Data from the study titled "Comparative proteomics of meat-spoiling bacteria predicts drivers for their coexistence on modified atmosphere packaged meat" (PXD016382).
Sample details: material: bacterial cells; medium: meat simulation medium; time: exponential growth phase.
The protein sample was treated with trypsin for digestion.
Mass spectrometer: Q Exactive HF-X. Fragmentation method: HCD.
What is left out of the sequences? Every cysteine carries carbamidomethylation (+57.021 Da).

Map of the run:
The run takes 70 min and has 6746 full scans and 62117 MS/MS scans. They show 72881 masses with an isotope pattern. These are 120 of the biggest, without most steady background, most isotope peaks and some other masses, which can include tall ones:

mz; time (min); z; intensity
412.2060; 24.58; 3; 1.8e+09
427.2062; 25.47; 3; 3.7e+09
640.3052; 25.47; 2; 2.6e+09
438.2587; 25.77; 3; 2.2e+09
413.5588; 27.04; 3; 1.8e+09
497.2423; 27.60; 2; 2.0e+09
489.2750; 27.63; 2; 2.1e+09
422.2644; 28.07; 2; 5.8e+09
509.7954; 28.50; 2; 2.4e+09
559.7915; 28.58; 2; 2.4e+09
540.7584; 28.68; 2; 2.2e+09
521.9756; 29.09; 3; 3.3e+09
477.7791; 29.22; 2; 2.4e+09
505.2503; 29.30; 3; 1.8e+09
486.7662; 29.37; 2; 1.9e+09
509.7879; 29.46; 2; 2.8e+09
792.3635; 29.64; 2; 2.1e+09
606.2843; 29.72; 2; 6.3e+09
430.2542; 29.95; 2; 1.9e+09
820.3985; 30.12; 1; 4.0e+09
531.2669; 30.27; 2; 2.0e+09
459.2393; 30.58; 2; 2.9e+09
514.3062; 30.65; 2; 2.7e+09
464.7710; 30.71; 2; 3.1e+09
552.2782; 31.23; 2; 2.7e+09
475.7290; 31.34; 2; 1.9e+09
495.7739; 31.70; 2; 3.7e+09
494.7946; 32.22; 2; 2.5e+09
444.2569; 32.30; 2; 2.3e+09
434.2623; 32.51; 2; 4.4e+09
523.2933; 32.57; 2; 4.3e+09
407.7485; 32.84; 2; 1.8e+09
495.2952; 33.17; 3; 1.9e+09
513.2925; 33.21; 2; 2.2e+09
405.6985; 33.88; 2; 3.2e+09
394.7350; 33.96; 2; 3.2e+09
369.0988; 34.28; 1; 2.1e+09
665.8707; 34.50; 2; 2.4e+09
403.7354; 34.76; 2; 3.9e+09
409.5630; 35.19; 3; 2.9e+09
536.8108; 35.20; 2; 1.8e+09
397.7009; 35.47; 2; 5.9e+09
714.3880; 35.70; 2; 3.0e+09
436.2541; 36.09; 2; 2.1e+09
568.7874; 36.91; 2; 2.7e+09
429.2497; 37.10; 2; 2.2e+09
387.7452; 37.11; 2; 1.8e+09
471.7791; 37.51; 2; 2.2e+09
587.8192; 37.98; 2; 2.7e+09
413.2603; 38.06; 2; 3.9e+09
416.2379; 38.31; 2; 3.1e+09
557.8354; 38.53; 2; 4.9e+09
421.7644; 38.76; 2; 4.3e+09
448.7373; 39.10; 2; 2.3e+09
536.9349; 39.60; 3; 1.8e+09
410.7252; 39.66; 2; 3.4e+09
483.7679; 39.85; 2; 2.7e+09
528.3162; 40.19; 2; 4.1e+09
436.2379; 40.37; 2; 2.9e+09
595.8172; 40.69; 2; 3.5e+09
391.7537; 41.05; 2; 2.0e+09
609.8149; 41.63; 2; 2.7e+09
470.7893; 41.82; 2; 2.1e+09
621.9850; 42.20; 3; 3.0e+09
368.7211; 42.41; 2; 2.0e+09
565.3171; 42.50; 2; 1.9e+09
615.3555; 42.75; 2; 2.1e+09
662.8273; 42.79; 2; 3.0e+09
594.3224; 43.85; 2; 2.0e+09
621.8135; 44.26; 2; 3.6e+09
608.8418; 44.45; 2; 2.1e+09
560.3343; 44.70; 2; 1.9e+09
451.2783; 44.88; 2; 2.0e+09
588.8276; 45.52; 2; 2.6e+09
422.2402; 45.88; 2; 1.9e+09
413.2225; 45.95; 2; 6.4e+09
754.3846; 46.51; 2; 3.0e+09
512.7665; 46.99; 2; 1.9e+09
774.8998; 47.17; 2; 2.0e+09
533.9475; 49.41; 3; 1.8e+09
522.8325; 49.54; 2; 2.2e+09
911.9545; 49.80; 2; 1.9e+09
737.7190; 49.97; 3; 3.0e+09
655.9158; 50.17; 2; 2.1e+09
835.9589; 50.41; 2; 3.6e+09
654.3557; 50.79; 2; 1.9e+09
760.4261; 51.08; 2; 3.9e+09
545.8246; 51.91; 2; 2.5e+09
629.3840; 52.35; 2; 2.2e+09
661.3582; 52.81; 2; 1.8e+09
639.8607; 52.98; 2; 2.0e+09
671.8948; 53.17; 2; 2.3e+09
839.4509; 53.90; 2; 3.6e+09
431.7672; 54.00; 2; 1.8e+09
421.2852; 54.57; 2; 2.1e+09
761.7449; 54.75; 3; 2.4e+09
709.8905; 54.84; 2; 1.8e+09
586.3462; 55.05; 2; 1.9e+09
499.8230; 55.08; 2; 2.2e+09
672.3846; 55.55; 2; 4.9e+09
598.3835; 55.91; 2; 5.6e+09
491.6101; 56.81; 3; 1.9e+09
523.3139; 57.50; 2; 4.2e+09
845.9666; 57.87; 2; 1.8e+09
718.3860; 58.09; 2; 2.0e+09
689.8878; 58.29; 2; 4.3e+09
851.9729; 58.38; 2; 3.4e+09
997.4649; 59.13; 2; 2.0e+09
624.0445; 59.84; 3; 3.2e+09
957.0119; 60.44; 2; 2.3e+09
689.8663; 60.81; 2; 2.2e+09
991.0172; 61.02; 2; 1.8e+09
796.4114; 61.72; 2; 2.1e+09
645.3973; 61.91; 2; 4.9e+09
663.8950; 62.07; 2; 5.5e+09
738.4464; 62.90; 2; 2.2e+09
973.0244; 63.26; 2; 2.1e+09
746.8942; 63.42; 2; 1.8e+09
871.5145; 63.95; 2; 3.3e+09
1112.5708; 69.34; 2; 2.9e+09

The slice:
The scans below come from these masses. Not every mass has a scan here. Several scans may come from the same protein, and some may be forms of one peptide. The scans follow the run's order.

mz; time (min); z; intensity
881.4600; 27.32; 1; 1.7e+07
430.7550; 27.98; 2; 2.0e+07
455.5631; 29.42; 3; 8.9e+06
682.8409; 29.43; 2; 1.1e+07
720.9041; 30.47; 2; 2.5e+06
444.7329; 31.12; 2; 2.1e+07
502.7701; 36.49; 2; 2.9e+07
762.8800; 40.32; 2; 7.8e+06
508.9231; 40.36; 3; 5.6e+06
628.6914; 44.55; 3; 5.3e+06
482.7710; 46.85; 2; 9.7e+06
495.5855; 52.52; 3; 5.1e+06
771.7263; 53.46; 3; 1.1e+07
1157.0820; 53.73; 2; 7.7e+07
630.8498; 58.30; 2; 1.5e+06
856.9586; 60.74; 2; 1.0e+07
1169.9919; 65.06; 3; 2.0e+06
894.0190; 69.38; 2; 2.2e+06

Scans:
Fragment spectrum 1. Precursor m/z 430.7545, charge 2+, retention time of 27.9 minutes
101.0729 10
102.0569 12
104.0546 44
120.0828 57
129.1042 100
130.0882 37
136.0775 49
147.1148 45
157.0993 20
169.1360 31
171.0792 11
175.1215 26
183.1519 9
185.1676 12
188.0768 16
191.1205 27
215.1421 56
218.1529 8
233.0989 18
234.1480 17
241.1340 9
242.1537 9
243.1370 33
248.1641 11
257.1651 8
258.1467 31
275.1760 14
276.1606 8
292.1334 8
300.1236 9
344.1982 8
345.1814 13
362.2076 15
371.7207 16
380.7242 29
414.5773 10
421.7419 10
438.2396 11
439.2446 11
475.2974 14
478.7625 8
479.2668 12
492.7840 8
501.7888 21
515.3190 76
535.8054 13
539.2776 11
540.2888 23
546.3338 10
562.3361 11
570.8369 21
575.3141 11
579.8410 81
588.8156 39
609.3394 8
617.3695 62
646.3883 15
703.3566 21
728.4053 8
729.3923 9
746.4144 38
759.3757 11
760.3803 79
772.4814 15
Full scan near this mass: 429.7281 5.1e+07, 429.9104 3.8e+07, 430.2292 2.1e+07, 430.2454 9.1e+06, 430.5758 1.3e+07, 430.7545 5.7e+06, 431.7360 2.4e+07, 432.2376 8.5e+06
Annotated peaks: immonium Q (101.07) | immonium E (102.06) | y1-H2O (129.10) | y1-NH3 (130.09) | y1 (147.11) | a2 (215.14) | y2 (234.15) | b2 (243.14) | y3-H2O (344.20) | y3-NH3 (345.18) | y3 (362.21) | precursor-NH3^2 (421.74) | y4 (475.30) | y5 (546.33) | y6 (617.37) | y7-H2O (728.41) | y7-NH3 (729.39) | y7 (746.41)
Suggested sequence: IEAAIQSK via the M+1 peak
Est. probability: 99%
Protein: Tyrosine decarboxylase (tdc, A0AAW8R8H0)

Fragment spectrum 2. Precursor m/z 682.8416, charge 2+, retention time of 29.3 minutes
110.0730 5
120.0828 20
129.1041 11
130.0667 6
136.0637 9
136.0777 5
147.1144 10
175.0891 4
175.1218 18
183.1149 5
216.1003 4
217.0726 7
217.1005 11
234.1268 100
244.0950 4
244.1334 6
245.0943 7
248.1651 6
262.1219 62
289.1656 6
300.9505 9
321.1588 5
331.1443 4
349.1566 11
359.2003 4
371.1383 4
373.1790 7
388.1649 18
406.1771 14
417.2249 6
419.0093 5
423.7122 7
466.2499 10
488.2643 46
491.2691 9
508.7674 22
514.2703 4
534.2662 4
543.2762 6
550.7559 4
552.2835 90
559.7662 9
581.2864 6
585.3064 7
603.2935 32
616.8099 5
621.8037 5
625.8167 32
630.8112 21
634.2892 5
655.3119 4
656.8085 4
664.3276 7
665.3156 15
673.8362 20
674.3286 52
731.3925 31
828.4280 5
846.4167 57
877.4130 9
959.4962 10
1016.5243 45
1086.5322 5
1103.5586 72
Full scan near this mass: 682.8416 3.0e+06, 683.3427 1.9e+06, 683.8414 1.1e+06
Annotated peaks: immonium F (120.08) | y1 (175.12) | a2 (234.13) | int DK (244.13) | b2-NH3 (245.09) | b2 (262.12) | y2 (289.17) | a3 (321.16) | b3-H2O (331.14) | b3 (349.16) | b7-NH3^2 (373.18) | b4-H2O (388.16) | b4 (406.18) | y3 (417.22) | y7^2 (423.71) | y4 (488.26) | y9^2 (508.77) | y10-H2O^2 (543.28) | y10^2 (552.28) | y5 (603.29) | y11-H2O^2 (616.81) | y11^2 (625.82) | b6 (634.29) | precursor-H2O^2 (673.84) | precursor-NH3^2 (674.33) | y6 (731.39) | y7 (846.42) | b8 (877.41) | y8 (959.50) | y9 (1016.52) | y10-NH3 (1086.53) | y10 (1103.56)
Suggested sequence: NFSGIDKDAQNR
Est. probability: 99%
Protein: Cytosine-specific methyltransferase (MX635_10185, A0AAW8RAS8)

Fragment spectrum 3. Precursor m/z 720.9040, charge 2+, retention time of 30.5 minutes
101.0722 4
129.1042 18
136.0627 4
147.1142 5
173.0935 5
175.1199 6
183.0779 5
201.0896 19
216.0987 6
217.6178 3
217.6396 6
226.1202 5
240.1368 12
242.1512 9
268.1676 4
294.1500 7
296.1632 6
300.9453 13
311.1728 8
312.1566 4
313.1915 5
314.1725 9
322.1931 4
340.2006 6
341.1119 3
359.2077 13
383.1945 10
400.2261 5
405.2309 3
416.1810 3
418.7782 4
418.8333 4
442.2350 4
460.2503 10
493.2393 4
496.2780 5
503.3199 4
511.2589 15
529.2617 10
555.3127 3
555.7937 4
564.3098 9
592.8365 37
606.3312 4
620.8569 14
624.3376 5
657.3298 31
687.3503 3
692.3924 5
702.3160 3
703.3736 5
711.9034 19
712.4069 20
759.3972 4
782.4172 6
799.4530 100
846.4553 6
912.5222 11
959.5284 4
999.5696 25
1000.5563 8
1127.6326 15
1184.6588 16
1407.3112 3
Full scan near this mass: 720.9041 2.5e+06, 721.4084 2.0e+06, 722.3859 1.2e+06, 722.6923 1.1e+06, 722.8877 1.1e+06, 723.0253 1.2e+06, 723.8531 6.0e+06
Annotated peaks: immonium Q (101.07) | a2 (173.09) | y1 (175.12) | b2-H2O (183.08) | b2 (201.09) | int QS (216.10) | int IQ (242.15) | b3-H2O (296.16) | b3 (314.17) | int PNK (340.20) | y3 (359.21) | y7^2 (400.23) | b4 (442.24) | y4 (460.25) | b5-H2O (511.26) | b5 (529.26) | y10-H2O^2 (555.31) | y10-NH3^2 (555.79) | y10^2 (564.31) | y11^2 (620.86) | b6-H2O (624.34) | precursor-H2O^2 (711.90) | precursor-H2O^2 13C (712.41) | y7-NH3 (782.42) | y7 (799.45) | y8 (912.52) | y9 (999.57) | y10 (1127.63)
Suggested sequence: EAIQSIPNKTPSR
Est. probability: 99%
Protein: Cytosine-specific methyltransferase (MX635_10185, A0AAW8RAS8)

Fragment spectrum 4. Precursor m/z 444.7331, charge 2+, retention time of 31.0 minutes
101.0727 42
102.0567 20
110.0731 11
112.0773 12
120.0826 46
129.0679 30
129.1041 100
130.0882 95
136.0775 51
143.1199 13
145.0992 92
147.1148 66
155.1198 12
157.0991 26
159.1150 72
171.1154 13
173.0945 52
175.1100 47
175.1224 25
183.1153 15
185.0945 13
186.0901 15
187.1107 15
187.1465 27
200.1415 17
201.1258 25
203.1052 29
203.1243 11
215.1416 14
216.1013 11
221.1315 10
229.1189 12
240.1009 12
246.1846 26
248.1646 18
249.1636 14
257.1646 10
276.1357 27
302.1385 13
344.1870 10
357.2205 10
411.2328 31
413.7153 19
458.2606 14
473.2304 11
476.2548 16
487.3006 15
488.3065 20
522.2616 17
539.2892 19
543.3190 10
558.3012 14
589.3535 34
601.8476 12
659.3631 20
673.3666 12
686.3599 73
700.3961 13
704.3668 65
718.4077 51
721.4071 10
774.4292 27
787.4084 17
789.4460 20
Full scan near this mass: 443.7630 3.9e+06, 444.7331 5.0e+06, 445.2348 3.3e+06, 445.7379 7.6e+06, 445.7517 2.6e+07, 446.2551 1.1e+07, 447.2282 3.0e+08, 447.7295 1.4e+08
Annotated peaks: immonium Q (101.07) | immonium F (120.08) | y1-H2O (129.10) | y1-NH3 (130.09) | immonium Y (136.08) | y1 (147.11) | a2 (175.11) | b2-H2O (185.09) | b2 (203.11) | y2 (248.16) | y3 (411.23) | y4-NH3 (522.26) | y4 (539.29) | y5 (686.36) | y6 (787.41)
Suggested sequence: TTFQYTK
Est. probability: 98%
Protein: TIGR01212 family radical SAM protein (MX635_13470, A0AAW8RD70)

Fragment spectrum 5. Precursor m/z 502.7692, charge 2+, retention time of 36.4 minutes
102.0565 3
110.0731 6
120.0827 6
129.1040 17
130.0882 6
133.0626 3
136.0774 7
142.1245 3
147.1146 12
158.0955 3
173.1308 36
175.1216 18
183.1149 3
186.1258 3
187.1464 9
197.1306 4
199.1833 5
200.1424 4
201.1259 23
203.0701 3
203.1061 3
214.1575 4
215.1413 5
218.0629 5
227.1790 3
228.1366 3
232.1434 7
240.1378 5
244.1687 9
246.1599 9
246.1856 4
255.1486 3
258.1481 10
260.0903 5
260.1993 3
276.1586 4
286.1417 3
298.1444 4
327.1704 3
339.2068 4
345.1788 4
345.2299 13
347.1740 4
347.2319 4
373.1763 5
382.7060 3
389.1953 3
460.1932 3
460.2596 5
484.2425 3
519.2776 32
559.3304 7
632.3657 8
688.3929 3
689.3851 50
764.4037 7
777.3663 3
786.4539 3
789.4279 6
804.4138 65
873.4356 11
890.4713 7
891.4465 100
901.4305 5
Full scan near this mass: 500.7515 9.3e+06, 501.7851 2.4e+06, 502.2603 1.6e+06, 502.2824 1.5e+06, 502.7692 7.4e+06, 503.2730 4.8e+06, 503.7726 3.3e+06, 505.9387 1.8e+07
Annotated peaks: no ion series assigned
Suggested sequence: no reliable match

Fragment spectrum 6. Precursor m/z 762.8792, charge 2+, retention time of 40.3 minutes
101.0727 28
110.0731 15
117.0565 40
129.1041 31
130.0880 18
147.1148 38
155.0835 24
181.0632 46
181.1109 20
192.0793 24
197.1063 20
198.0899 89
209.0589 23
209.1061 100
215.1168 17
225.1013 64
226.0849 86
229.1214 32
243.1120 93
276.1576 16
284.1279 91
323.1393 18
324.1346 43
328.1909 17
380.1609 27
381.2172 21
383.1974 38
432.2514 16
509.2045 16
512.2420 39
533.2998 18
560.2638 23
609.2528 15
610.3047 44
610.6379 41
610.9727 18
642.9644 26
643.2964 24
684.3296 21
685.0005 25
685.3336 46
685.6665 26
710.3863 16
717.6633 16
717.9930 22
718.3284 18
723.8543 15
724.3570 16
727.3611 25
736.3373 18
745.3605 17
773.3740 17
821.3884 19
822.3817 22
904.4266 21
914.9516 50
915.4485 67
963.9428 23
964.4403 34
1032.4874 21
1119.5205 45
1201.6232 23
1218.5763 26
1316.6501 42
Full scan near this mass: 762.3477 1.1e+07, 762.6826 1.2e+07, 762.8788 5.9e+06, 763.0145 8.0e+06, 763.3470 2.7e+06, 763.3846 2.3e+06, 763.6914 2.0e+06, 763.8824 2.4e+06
Annotated peaks: immonium Q (101.07) | immonium H (110.07) | y1-H2O (129.10) | y1-NH3 (130.09) | y1 (147.11) | a2 (181.11) | b2 (209.11) | y2 (276.16) | b3 (324.13) | y4 (432.25) | y5 (533.30) | y12^2 (727.36) | y10 (1201.62) | y11 (1316.65)
Suggested sequence: AHDYQTYLTGVEK
Est. probability: 99%
Protein: TIGR01212 family radical SAM protein (MX635_13470, A0AAW8RD70)

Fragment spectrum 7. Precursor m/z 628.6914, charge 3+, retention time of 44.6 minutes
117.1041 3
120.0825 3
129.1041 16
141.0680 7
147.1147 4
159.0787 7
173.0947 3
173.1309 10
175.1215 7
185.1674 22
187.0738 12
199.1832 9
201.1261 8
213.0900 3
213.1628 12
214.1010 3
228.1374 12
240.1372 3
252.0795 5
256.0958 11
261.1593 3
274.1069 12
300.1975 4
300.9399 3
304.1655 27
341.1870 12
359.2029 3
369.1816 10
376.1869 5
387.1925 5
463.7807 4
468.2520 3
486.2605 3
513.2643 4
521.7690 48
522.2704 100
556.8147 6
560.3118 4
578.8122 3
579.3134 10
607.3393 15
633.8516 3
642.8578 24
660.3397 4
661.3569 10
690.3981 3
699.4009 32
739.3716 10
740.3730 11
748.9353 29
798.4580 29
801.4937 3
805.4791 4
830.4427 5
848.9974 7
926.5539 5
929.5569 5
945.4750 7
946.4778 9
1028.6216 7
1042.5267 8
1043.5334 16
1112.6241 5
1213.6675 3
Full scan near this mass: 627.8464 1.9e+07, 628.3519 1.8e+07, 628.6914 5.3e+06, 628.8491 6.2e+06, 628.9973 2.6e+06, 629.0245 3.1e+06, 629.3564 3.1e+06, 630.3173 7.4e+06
Annotated peaks: a2 (159.08) | y1 (175.12) | b2 (187.07) | b3-H2O (256.10) | b3 (274.11) | int SIV (300.20) | b4-H2O (369.18) | b4 (387.19) | y8^2 (463.78) | b5-H2O (468.25) | b5 (486.26) | y10^2 (556.81) | y11^2 (607.34) | y12-H2O^2 (633.85) | y12^2 (642.86) | y13-H2O^2 (690.40) | y13^2 (699.40) | y14^2 (748.94) | y7 (798.46) | y15^2 (805.48) | y16^2 (849.00) | y8 (926.55) | y10 (1112.62) | y11 (1213.67)
Suggested sequence: ADSIVLATGEKPENIVAR via the M+1 peak
Est. probability: 99%
Protein: Cytosine-specific methyltransferase (MX635_10185, A0AAW8RAS8)

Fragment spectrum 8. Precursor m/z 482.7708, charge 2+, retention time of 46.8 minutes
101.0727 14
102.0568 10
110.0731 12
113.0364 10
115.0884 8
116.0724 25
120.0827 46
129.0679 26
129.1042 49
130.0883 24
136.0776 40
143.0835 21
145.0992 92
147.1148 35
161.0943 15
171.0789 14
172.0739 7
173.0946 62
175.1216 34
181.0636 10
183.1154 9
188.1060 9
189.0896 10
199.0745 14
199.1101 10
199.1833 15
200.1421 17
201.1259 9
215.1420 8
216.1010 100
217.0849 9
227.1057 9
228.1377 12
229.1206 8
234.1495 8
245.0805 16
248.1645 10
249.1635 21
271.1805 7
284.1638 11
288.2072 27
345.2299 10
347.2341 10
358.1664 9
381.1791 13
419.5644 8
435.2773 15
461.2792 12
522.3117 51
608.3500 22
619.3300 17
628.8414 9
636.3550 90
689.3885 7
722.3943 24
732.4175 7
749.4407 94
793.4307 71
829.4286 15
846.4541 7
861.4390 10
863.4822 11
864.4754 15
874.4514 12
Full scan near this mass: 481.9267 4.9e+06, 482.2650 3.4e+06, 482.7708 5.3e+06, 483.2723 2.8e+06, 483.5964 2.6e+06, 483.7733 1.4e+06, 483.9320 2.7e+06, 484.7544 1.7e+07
Annotated peaks: immonium F (120.08) | y1 (175.12) | a2 (188.11) | b2-NH3 (199.07) | b2 (216.10) | y2-NH3 (271.18) | y2 (288.21) | y3 (435.28) | y4 (522.31) | y5-NH3 (619.33) | y5 (636.36) | y6-NH3 (732.42) | y6 (749.44) | y7-NH3 (846.45) | y7 (863.48)
Suggested sequence: TNLNSFLR
Est. probability: 99%
Protein: Cytosine-specific methyltransferase (MX635_10185, A0AAW8RAS8)

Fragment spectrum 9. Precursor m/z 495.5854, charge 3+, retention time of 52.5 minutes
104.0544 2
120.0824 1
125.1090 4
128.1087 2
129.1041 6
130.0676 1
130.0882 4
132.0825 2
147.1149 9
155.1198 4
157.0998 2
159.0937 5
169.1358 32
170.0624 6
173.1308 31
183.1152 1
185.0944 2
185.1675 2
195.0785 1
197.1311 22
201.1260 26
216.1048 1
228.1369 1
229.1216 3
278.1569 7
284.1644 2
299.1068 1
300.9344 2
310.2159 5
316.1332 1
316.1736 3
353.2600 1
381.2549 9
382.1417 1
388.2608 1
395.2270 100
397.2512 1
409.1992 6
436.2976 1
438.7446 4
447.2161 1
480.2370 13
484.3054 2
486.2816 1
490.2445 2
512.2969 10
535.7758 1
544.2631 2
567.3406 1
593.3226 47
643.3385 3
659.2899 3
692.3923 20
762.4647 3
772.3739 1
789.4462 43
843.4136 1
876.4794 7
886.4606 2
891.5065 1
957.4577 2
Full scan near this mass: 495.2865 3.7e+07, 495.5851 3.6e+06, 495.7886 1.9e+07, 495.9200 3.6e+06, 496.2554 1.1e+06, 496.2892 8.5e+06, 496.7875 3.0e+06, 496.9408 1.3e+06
Annotated peaks: immonium M (104.05) | y1-H2O (129.10) | y1-NH3 (130.09) | y1 (147.11) | immonium W (159.09) | y2 (278.16) | b2 (316.13) | y9^2 (535.78) | y4 (544.26) | y5 (659.29) | y6 (772.37) | y7 (843.41) | y8 (957.46)
Suggested sequence: WEVLNAIDHEMK
Est. probability: 90%
Protein: TIGR01212 family radical SAM protein (MX635_13470, A0AAW8RD70)
Another precursor seems to contribute: LSPVLAMMK, charge 2, m/z 495.29; its peaks: b2 (201.13) | b4 (397.25) | y3 (409.20) | y4 (480.24) | y5 (593.32) | y6 (692.39) | y7 (789.45) | y8 (876.48)

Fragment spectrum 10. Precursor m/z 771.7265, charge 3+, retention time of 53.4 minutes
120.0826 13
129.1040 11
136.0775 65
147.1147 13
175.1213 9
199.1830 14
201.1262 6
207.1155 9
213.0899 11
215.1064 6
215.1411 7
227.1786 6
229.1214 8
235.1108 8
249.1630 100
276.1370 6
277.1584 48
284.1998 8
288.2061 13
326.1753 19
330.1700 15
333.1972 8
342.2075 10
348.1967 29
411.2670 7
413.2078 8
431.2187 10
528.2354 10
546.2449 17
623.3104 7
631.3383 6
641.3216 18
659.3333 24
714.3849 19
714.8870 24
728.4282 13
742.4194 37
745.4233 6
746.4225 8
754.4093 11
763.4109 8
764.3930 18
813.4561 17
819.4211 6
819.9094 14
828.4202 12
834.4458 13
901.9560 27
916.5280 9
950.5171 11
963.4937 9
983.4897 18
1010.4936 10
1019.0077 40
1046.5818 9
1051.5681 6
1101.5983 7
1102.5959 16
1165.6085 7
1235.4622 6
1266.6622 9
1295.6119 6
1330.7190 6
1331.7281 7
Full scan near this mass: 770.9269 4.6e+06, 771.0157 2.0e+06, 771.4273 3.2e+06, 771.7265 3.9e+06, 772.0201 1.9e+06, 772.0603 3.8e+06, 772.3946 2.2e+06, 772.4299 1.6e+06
Annotated peaks: immonium F (120.08) | immonium Y (136.08) | y1 (175.12) | int VE-CO (201.13) | int AY-CO (207.12) | int VE (229.12) | int AY (235.11) | a2 (249.16) | int FQ (276.14) | b2 (277.16) | y2 (288.21) | int PVE (326.18) | b3 (348.20) | y6 (742.42) | y13^2 (764.39) | y7 (813.46) | y14-H2O^2 (819.42) | y14-NH3^2 (819.91) | y14^2 (828.42) | y15^2 (901.96) | y8 (950.52) | y16^2 (983.49) | y17-NH3^2 (1010.49) | y17^2 (1019.01) | y9 (1051.57) | y10 (1165.61) | y11 (1266.66)
Suggested sequence: YIAYFQNFTNTHAPVEELR
Est. probability: 99%
Protein: TIGR01212 family radical SAM protein (MX635_13470, A0AAW8RD70)

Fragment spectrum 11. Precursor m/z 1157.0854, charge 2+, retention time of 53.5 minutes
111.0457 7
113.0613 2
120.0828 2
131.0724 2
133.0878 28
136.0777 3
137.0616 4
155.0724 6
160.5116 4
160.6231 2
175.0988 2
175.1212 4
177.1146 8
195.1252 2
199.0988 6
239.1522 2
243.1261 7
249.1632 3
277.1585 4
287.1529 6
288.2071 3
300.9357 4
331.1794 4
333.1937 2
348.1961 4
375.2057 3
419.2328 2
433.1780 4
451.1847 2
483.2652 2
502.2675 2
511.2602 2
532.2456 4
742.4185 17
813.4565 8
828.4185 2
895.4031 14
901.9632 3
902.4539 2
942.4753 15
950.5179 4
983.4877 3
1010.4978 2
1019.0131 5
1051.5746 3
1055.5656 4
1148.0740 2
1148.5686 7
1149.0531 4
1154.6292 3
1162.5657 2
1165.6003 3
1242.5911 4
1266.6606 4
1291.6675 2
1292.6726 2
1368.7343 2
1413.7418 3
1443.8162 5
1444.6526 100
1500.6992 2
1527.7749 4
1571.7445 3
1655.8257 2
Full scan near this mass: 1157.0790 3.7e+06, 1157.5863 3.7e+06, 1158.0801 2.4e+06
The same neutral mass as scan 10, in a different charge state and at about the same time. Recurring here: that scan's y8, y9, y10, y11, y14^2, y15^2, y16^2 and y17^2.
Annotated peaks: immonium F (120.08) | immonium Y (136.08) | y1 (175.12) | a2 (249.16) | b2 (277.16) | y2 (288.21) | b3 (348.20) | a4 (483.27) | b4 (511.26) | y6 (742.42) | y7 (813.46) | y14^2 (828.42) | y15^2 (901.96) | y8 (950.52) | y16^2 (983.49) | y17-NH3^2 (1010.50) | y17^2 (1019.01) | y9 (1051.57) | precursor-H2O^2 (1148.07) | precursor-NH3^2 (1148.57) | y10 (1165.60) | y11 (1266.66) | y12 (1413.74) | b12 (1500.70) | y13 (1527.77) | b13 (1571.74) | y14 (1655.83)
Suggested sequence: YIAYFQNFTNTHAPVEELR
Est. probability: 99%
Protein: TIGR01212 family radical SAM protein (MX635_13470, A0AAW8RD70)

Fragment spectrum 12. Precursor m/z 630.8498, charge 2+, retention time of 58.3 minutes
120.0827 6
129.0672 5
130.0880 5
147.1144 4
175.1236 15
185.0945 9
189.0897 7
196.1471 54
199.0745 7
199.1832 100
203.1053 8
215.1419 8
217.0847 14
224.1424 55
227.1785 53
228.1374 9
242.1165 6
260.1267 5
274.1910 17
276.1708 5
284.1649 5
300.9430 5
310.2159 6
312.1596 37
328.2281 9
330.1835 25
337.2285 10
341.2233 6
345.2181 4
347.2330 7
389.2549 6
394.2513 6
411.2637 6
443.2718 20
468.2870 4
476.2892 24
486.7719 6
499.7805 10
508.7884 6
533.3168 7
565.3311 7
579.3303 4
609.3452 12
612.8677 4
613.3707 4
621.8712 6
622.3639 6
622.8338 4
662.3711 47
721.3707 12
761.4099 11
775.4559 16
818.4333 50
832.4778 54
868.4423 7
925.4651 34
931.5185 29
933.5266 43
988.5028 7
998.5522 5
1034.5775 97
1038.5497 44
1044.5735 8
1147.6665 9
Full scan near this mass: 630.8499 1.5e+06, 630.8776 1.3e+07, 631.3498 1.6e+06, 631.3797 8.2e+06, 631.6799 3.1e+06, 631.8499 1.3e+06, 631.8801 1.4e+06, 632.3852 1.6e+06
Annotated peaks: y1-NH3 (130.09) | y1 (147.11) | a2 (189.09) | b2-H2O (199.07) | b2 (217.08) | b3-H2O (312.16) | y3 (347.23) | y4 (533.32) | y6 (761.41) | y7 (818.43) | y8 (931.52)
Suggested sequence: DTIIGPMWSLK
Est. probability: 90%
Protein: TIGR01212 family radical SAM protein (MX635_13470, A0AAW8RD70)
Another precursor seems to contribute: LLTTGLWSLTR, charge 2, m/z 630.88; its peaks: b2 (227.18) | y2 (276.17) | b3 (328.23) | y3 (389.25) | y4 (476.29) | y5 (662.37) | y6 (775.46) | y7 (832.48) | y8 (933.53) | y9 (1034.58) | y10 (1147.67)

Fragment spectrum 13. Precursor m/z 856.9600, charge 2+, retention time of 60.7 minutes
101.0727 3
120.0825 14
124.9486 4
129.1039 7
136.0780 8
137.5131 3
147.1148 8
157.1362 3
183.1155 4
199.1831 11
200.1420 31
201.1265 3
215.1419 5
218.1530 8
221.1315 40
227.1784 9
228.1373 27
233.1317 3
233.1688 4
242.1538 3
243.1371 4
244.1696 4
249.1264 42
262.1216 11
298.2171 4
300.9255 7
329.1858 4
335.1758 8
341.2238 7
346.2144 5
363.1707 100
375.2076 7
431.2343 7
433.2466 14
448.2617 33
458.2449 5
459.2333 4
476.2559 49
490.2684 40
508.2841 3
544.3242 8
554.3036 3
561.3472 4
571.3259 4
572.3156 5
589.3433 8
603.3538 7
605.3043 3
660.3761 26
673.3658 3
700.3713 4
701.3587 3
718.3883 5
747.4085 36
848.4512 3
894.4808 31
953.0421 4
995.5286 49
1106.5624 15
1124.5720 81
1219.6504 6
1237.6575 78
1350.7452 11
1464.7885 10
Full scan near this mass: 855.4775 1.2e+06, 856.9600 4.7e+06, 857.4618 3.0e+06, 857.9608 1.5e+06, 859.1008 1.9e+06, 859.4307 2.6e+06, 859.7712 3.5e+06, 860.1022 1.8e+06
Annotated peaks: immonium Q (101.07) | immonium F (120.08) | y1-H2O (129.10) | y1 (147.11) | int II-CO (199.18) | y2-H2O (200.14) | y2-NH3 (201.13) | int IE-CO (215.14) | y2 (218.15) | a2 (221.13) | int II (227.18) | int NI (228.14) | int IE (243.14) | b2 (249.13) | int FN (262.12) | y3-NH3 (329.19) | a3 (335.18) | int NII (341.22) | y3 (346.21) | b3 (363.17) | int FNI (375.21) | y4 (433.25) | a4 (448.26) | b4-H2O (458.24) | b4-NH3 (459.23) | b4 (476.26) | y5 (490.27) | a5 (561.35) | b5-H2O (571.33) | b5-NH3 (572.32) | b5 (589.34) | y6 (603.35) | y7 (660.38) | b6-H2O (700.37) | b6-NH3 (701.36) | b6 (718.39) | y8 (747.41) | precursor-NH3^2 (848.45) | y9 (894.48) | y10 (995.53) | y11-H2O (1106.56) | y11 (1124.57) | y12-H2O (1219.65) | y12 (1237.66) | y13 (1350.75) | y14 (1464.79)
Suggested sequence: TFNIIETFSGIGSQAK
Est. probability: 99%
Protein: Cytosine-specific methyltransferase (MX635_10185, A0AAW8RAS8)

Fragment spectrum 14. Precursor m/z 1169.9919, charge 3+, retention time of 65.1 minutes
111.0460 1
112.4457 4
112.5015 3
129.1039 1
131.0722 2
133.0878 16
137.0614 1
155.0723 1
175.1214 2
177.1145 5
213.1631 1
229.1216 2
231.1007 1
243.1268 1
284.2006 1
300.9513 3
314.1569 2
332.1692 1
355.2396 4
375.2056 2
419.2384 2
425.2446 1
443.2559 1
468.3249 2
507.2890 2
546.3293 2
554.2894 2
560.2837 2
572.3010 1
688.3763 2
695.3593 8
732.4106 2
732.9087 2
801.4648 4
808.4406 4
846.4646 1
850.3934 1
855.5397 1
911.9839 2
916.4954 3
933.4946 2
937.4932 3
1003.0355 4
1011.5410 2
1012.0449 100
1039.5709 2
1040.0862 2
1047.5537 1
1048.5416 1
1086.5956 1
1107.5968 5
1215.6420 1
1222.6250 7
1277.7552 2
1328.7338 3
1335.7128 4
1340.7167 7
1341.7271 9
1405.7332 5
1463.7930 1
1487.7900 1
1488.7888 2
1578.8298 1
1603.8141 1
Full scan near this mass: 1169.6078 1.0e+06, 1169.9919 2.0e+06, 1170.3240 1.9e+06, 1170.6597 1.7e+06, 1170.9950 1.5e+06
Annotated peaks: no ion series assigned
Suggested sequence: no confident match

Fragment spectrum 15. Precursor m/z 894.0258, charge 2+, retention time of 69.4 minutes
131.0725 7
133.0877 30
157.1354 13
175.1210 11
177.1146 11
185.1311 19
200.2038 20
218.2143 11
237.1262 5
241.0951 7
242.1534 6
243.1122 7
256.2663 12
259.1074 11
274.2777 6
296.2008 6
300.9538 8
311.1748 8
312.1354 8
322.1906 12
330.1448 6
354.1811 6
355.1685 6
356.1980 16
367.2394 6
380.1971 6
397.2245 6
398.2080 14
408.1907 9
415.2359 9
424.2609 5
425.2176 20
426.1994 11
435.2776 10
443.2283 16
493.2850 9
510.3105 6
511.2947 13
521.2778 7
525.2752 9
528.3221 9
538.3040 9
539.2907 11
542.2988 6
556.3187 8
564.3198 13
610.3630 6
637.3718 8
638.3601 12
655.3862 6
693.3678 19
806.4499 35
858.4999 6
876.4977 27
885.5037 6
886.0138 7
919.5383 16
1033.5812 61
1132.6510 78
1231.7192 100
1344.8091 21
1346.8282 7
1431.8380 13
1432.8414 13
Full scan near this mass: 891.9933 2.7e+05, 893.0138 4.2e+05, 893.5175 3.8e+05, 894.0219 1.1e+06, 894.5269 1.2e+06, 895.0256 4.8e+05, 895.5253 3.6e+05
Annotated peaks: a2 (157.14) | y1 (175.12) | b2 (185.13) | int GNS-H2O (241.10) | b3 (242.15) | int AGN (243.11) | int GNS (259.11) | y2 (322.19) | int AGNS (330.14) | b4 (356.20) | a5 (415.24) | b5-H2O (425.22) | b5-NH3 (426.20) | y3 (435.28) | b5 (443.23) | a6 (528.32) | b6-H2O (538.30) | b6-NH3 (539.29) | b6 (556.32) | y4 (564.32) | b7-H2O (637.37) | b7-NH3 (638.36) | b7 (655.39) | y5 (693.37) | y6 (806.45) | precursor-NH3^2 (885.50) | y7 (919.54) | y8 (1033.58) | y9 (1132.65) | y10 (1231.72) | y11 (1344.81) | y12 (1431.84) | y12 13C (1432.84)
Suggested sequence: LAGNSIVVNILEEIFR
Est. probability: 90%
Protein: Cytosine-specific methyltransferase (MX635_10185, A0AAW8RAS8)

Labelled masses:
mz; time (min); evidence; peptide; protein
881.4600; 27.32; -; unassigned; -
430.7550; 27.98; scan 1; IEAAIQSK via the M+1 peak; tdc
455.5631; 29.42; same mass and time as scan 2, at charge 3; NFSGIDKDAQNR; Cytosine-specific methyltransferase (A0AAW8RAS8)
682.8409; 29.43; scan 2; NFSGIDKDAQNR; Cytosine-specific methyltransferase (A0AAW8RAS8)
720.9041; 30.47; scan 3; EAIQSIPNKTPSR; Cytosine-specific methyltransferase (A0AAW8RAS8)
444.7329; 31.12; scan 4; TTFQYTK; TIGR01212 family radical SAM protein (A0AAW8RD70)
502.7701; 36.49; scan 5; unassigned; -
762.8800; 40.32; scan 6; AHDYQTYLTGVEK; TIGR01212 family radical SAM protein (A0AAW8RD70)
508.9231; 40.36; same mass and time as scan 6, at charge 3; AHDYQTYLTGVEK; TIGR01212 family radical SAM protein (A0AAW8RD70)
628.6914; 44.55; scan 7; ADSIVLATGEKPENIVAR via the M+1 peak; Cytosine-specific methyltransferase (A0AAW8RAS8)
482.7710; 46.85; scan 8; TNLNSFLR; Cytosine-specific methyltransferase (A0AAW8RAS8)
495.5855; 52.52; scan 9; WEVLNAIDHEMK; TIGR01212 family radical SAM protein (A0AAW8RD70)
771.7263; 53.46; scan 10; YIAYFQNFTNTHAPVEELR; TIGR01212 family radical SAM protein (A0AAW8RD70)
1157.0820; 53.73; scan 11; YIAYFQNFTNTHAPVEELR; TIGR01212 family radical SAM protein (A0AAW8RD70)
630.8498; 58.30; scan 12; DTIIGPMWSLK; TIGR01212 family radical SAM protein (A0AAW8RD70)
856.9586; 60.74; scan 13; TFNIIETFSGIGSQAK; Cytosine-specific methyltransferase (A0AAW8RAS8)
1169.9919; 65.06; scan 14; unassigned; -
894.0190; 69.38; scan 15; LAGNSIVVNILEEIFR; Cytosine-specific methyltransferase (A0AAW8RAS8)

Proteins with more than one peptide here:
- Scans 2, 3, 7, 8, 13 and 15: 6 peptides of Cytosine-specific methyltransferase (MX635_10185, A0AAW8RAS8). These scans cover residues 2-17, 146-157, 266-273, 284-296, 301-318 and 391-406 of its 425 residues.
- Scans 4, 6, 9, 10, 11 and 12: 5 peptides of TIGR01212 family radical SAM protein (MX635_13470, A0AAW8RD70). These scans cover residues 2-8, 92-110, 171-183, 280-290 and 292-303 of its 316 residues.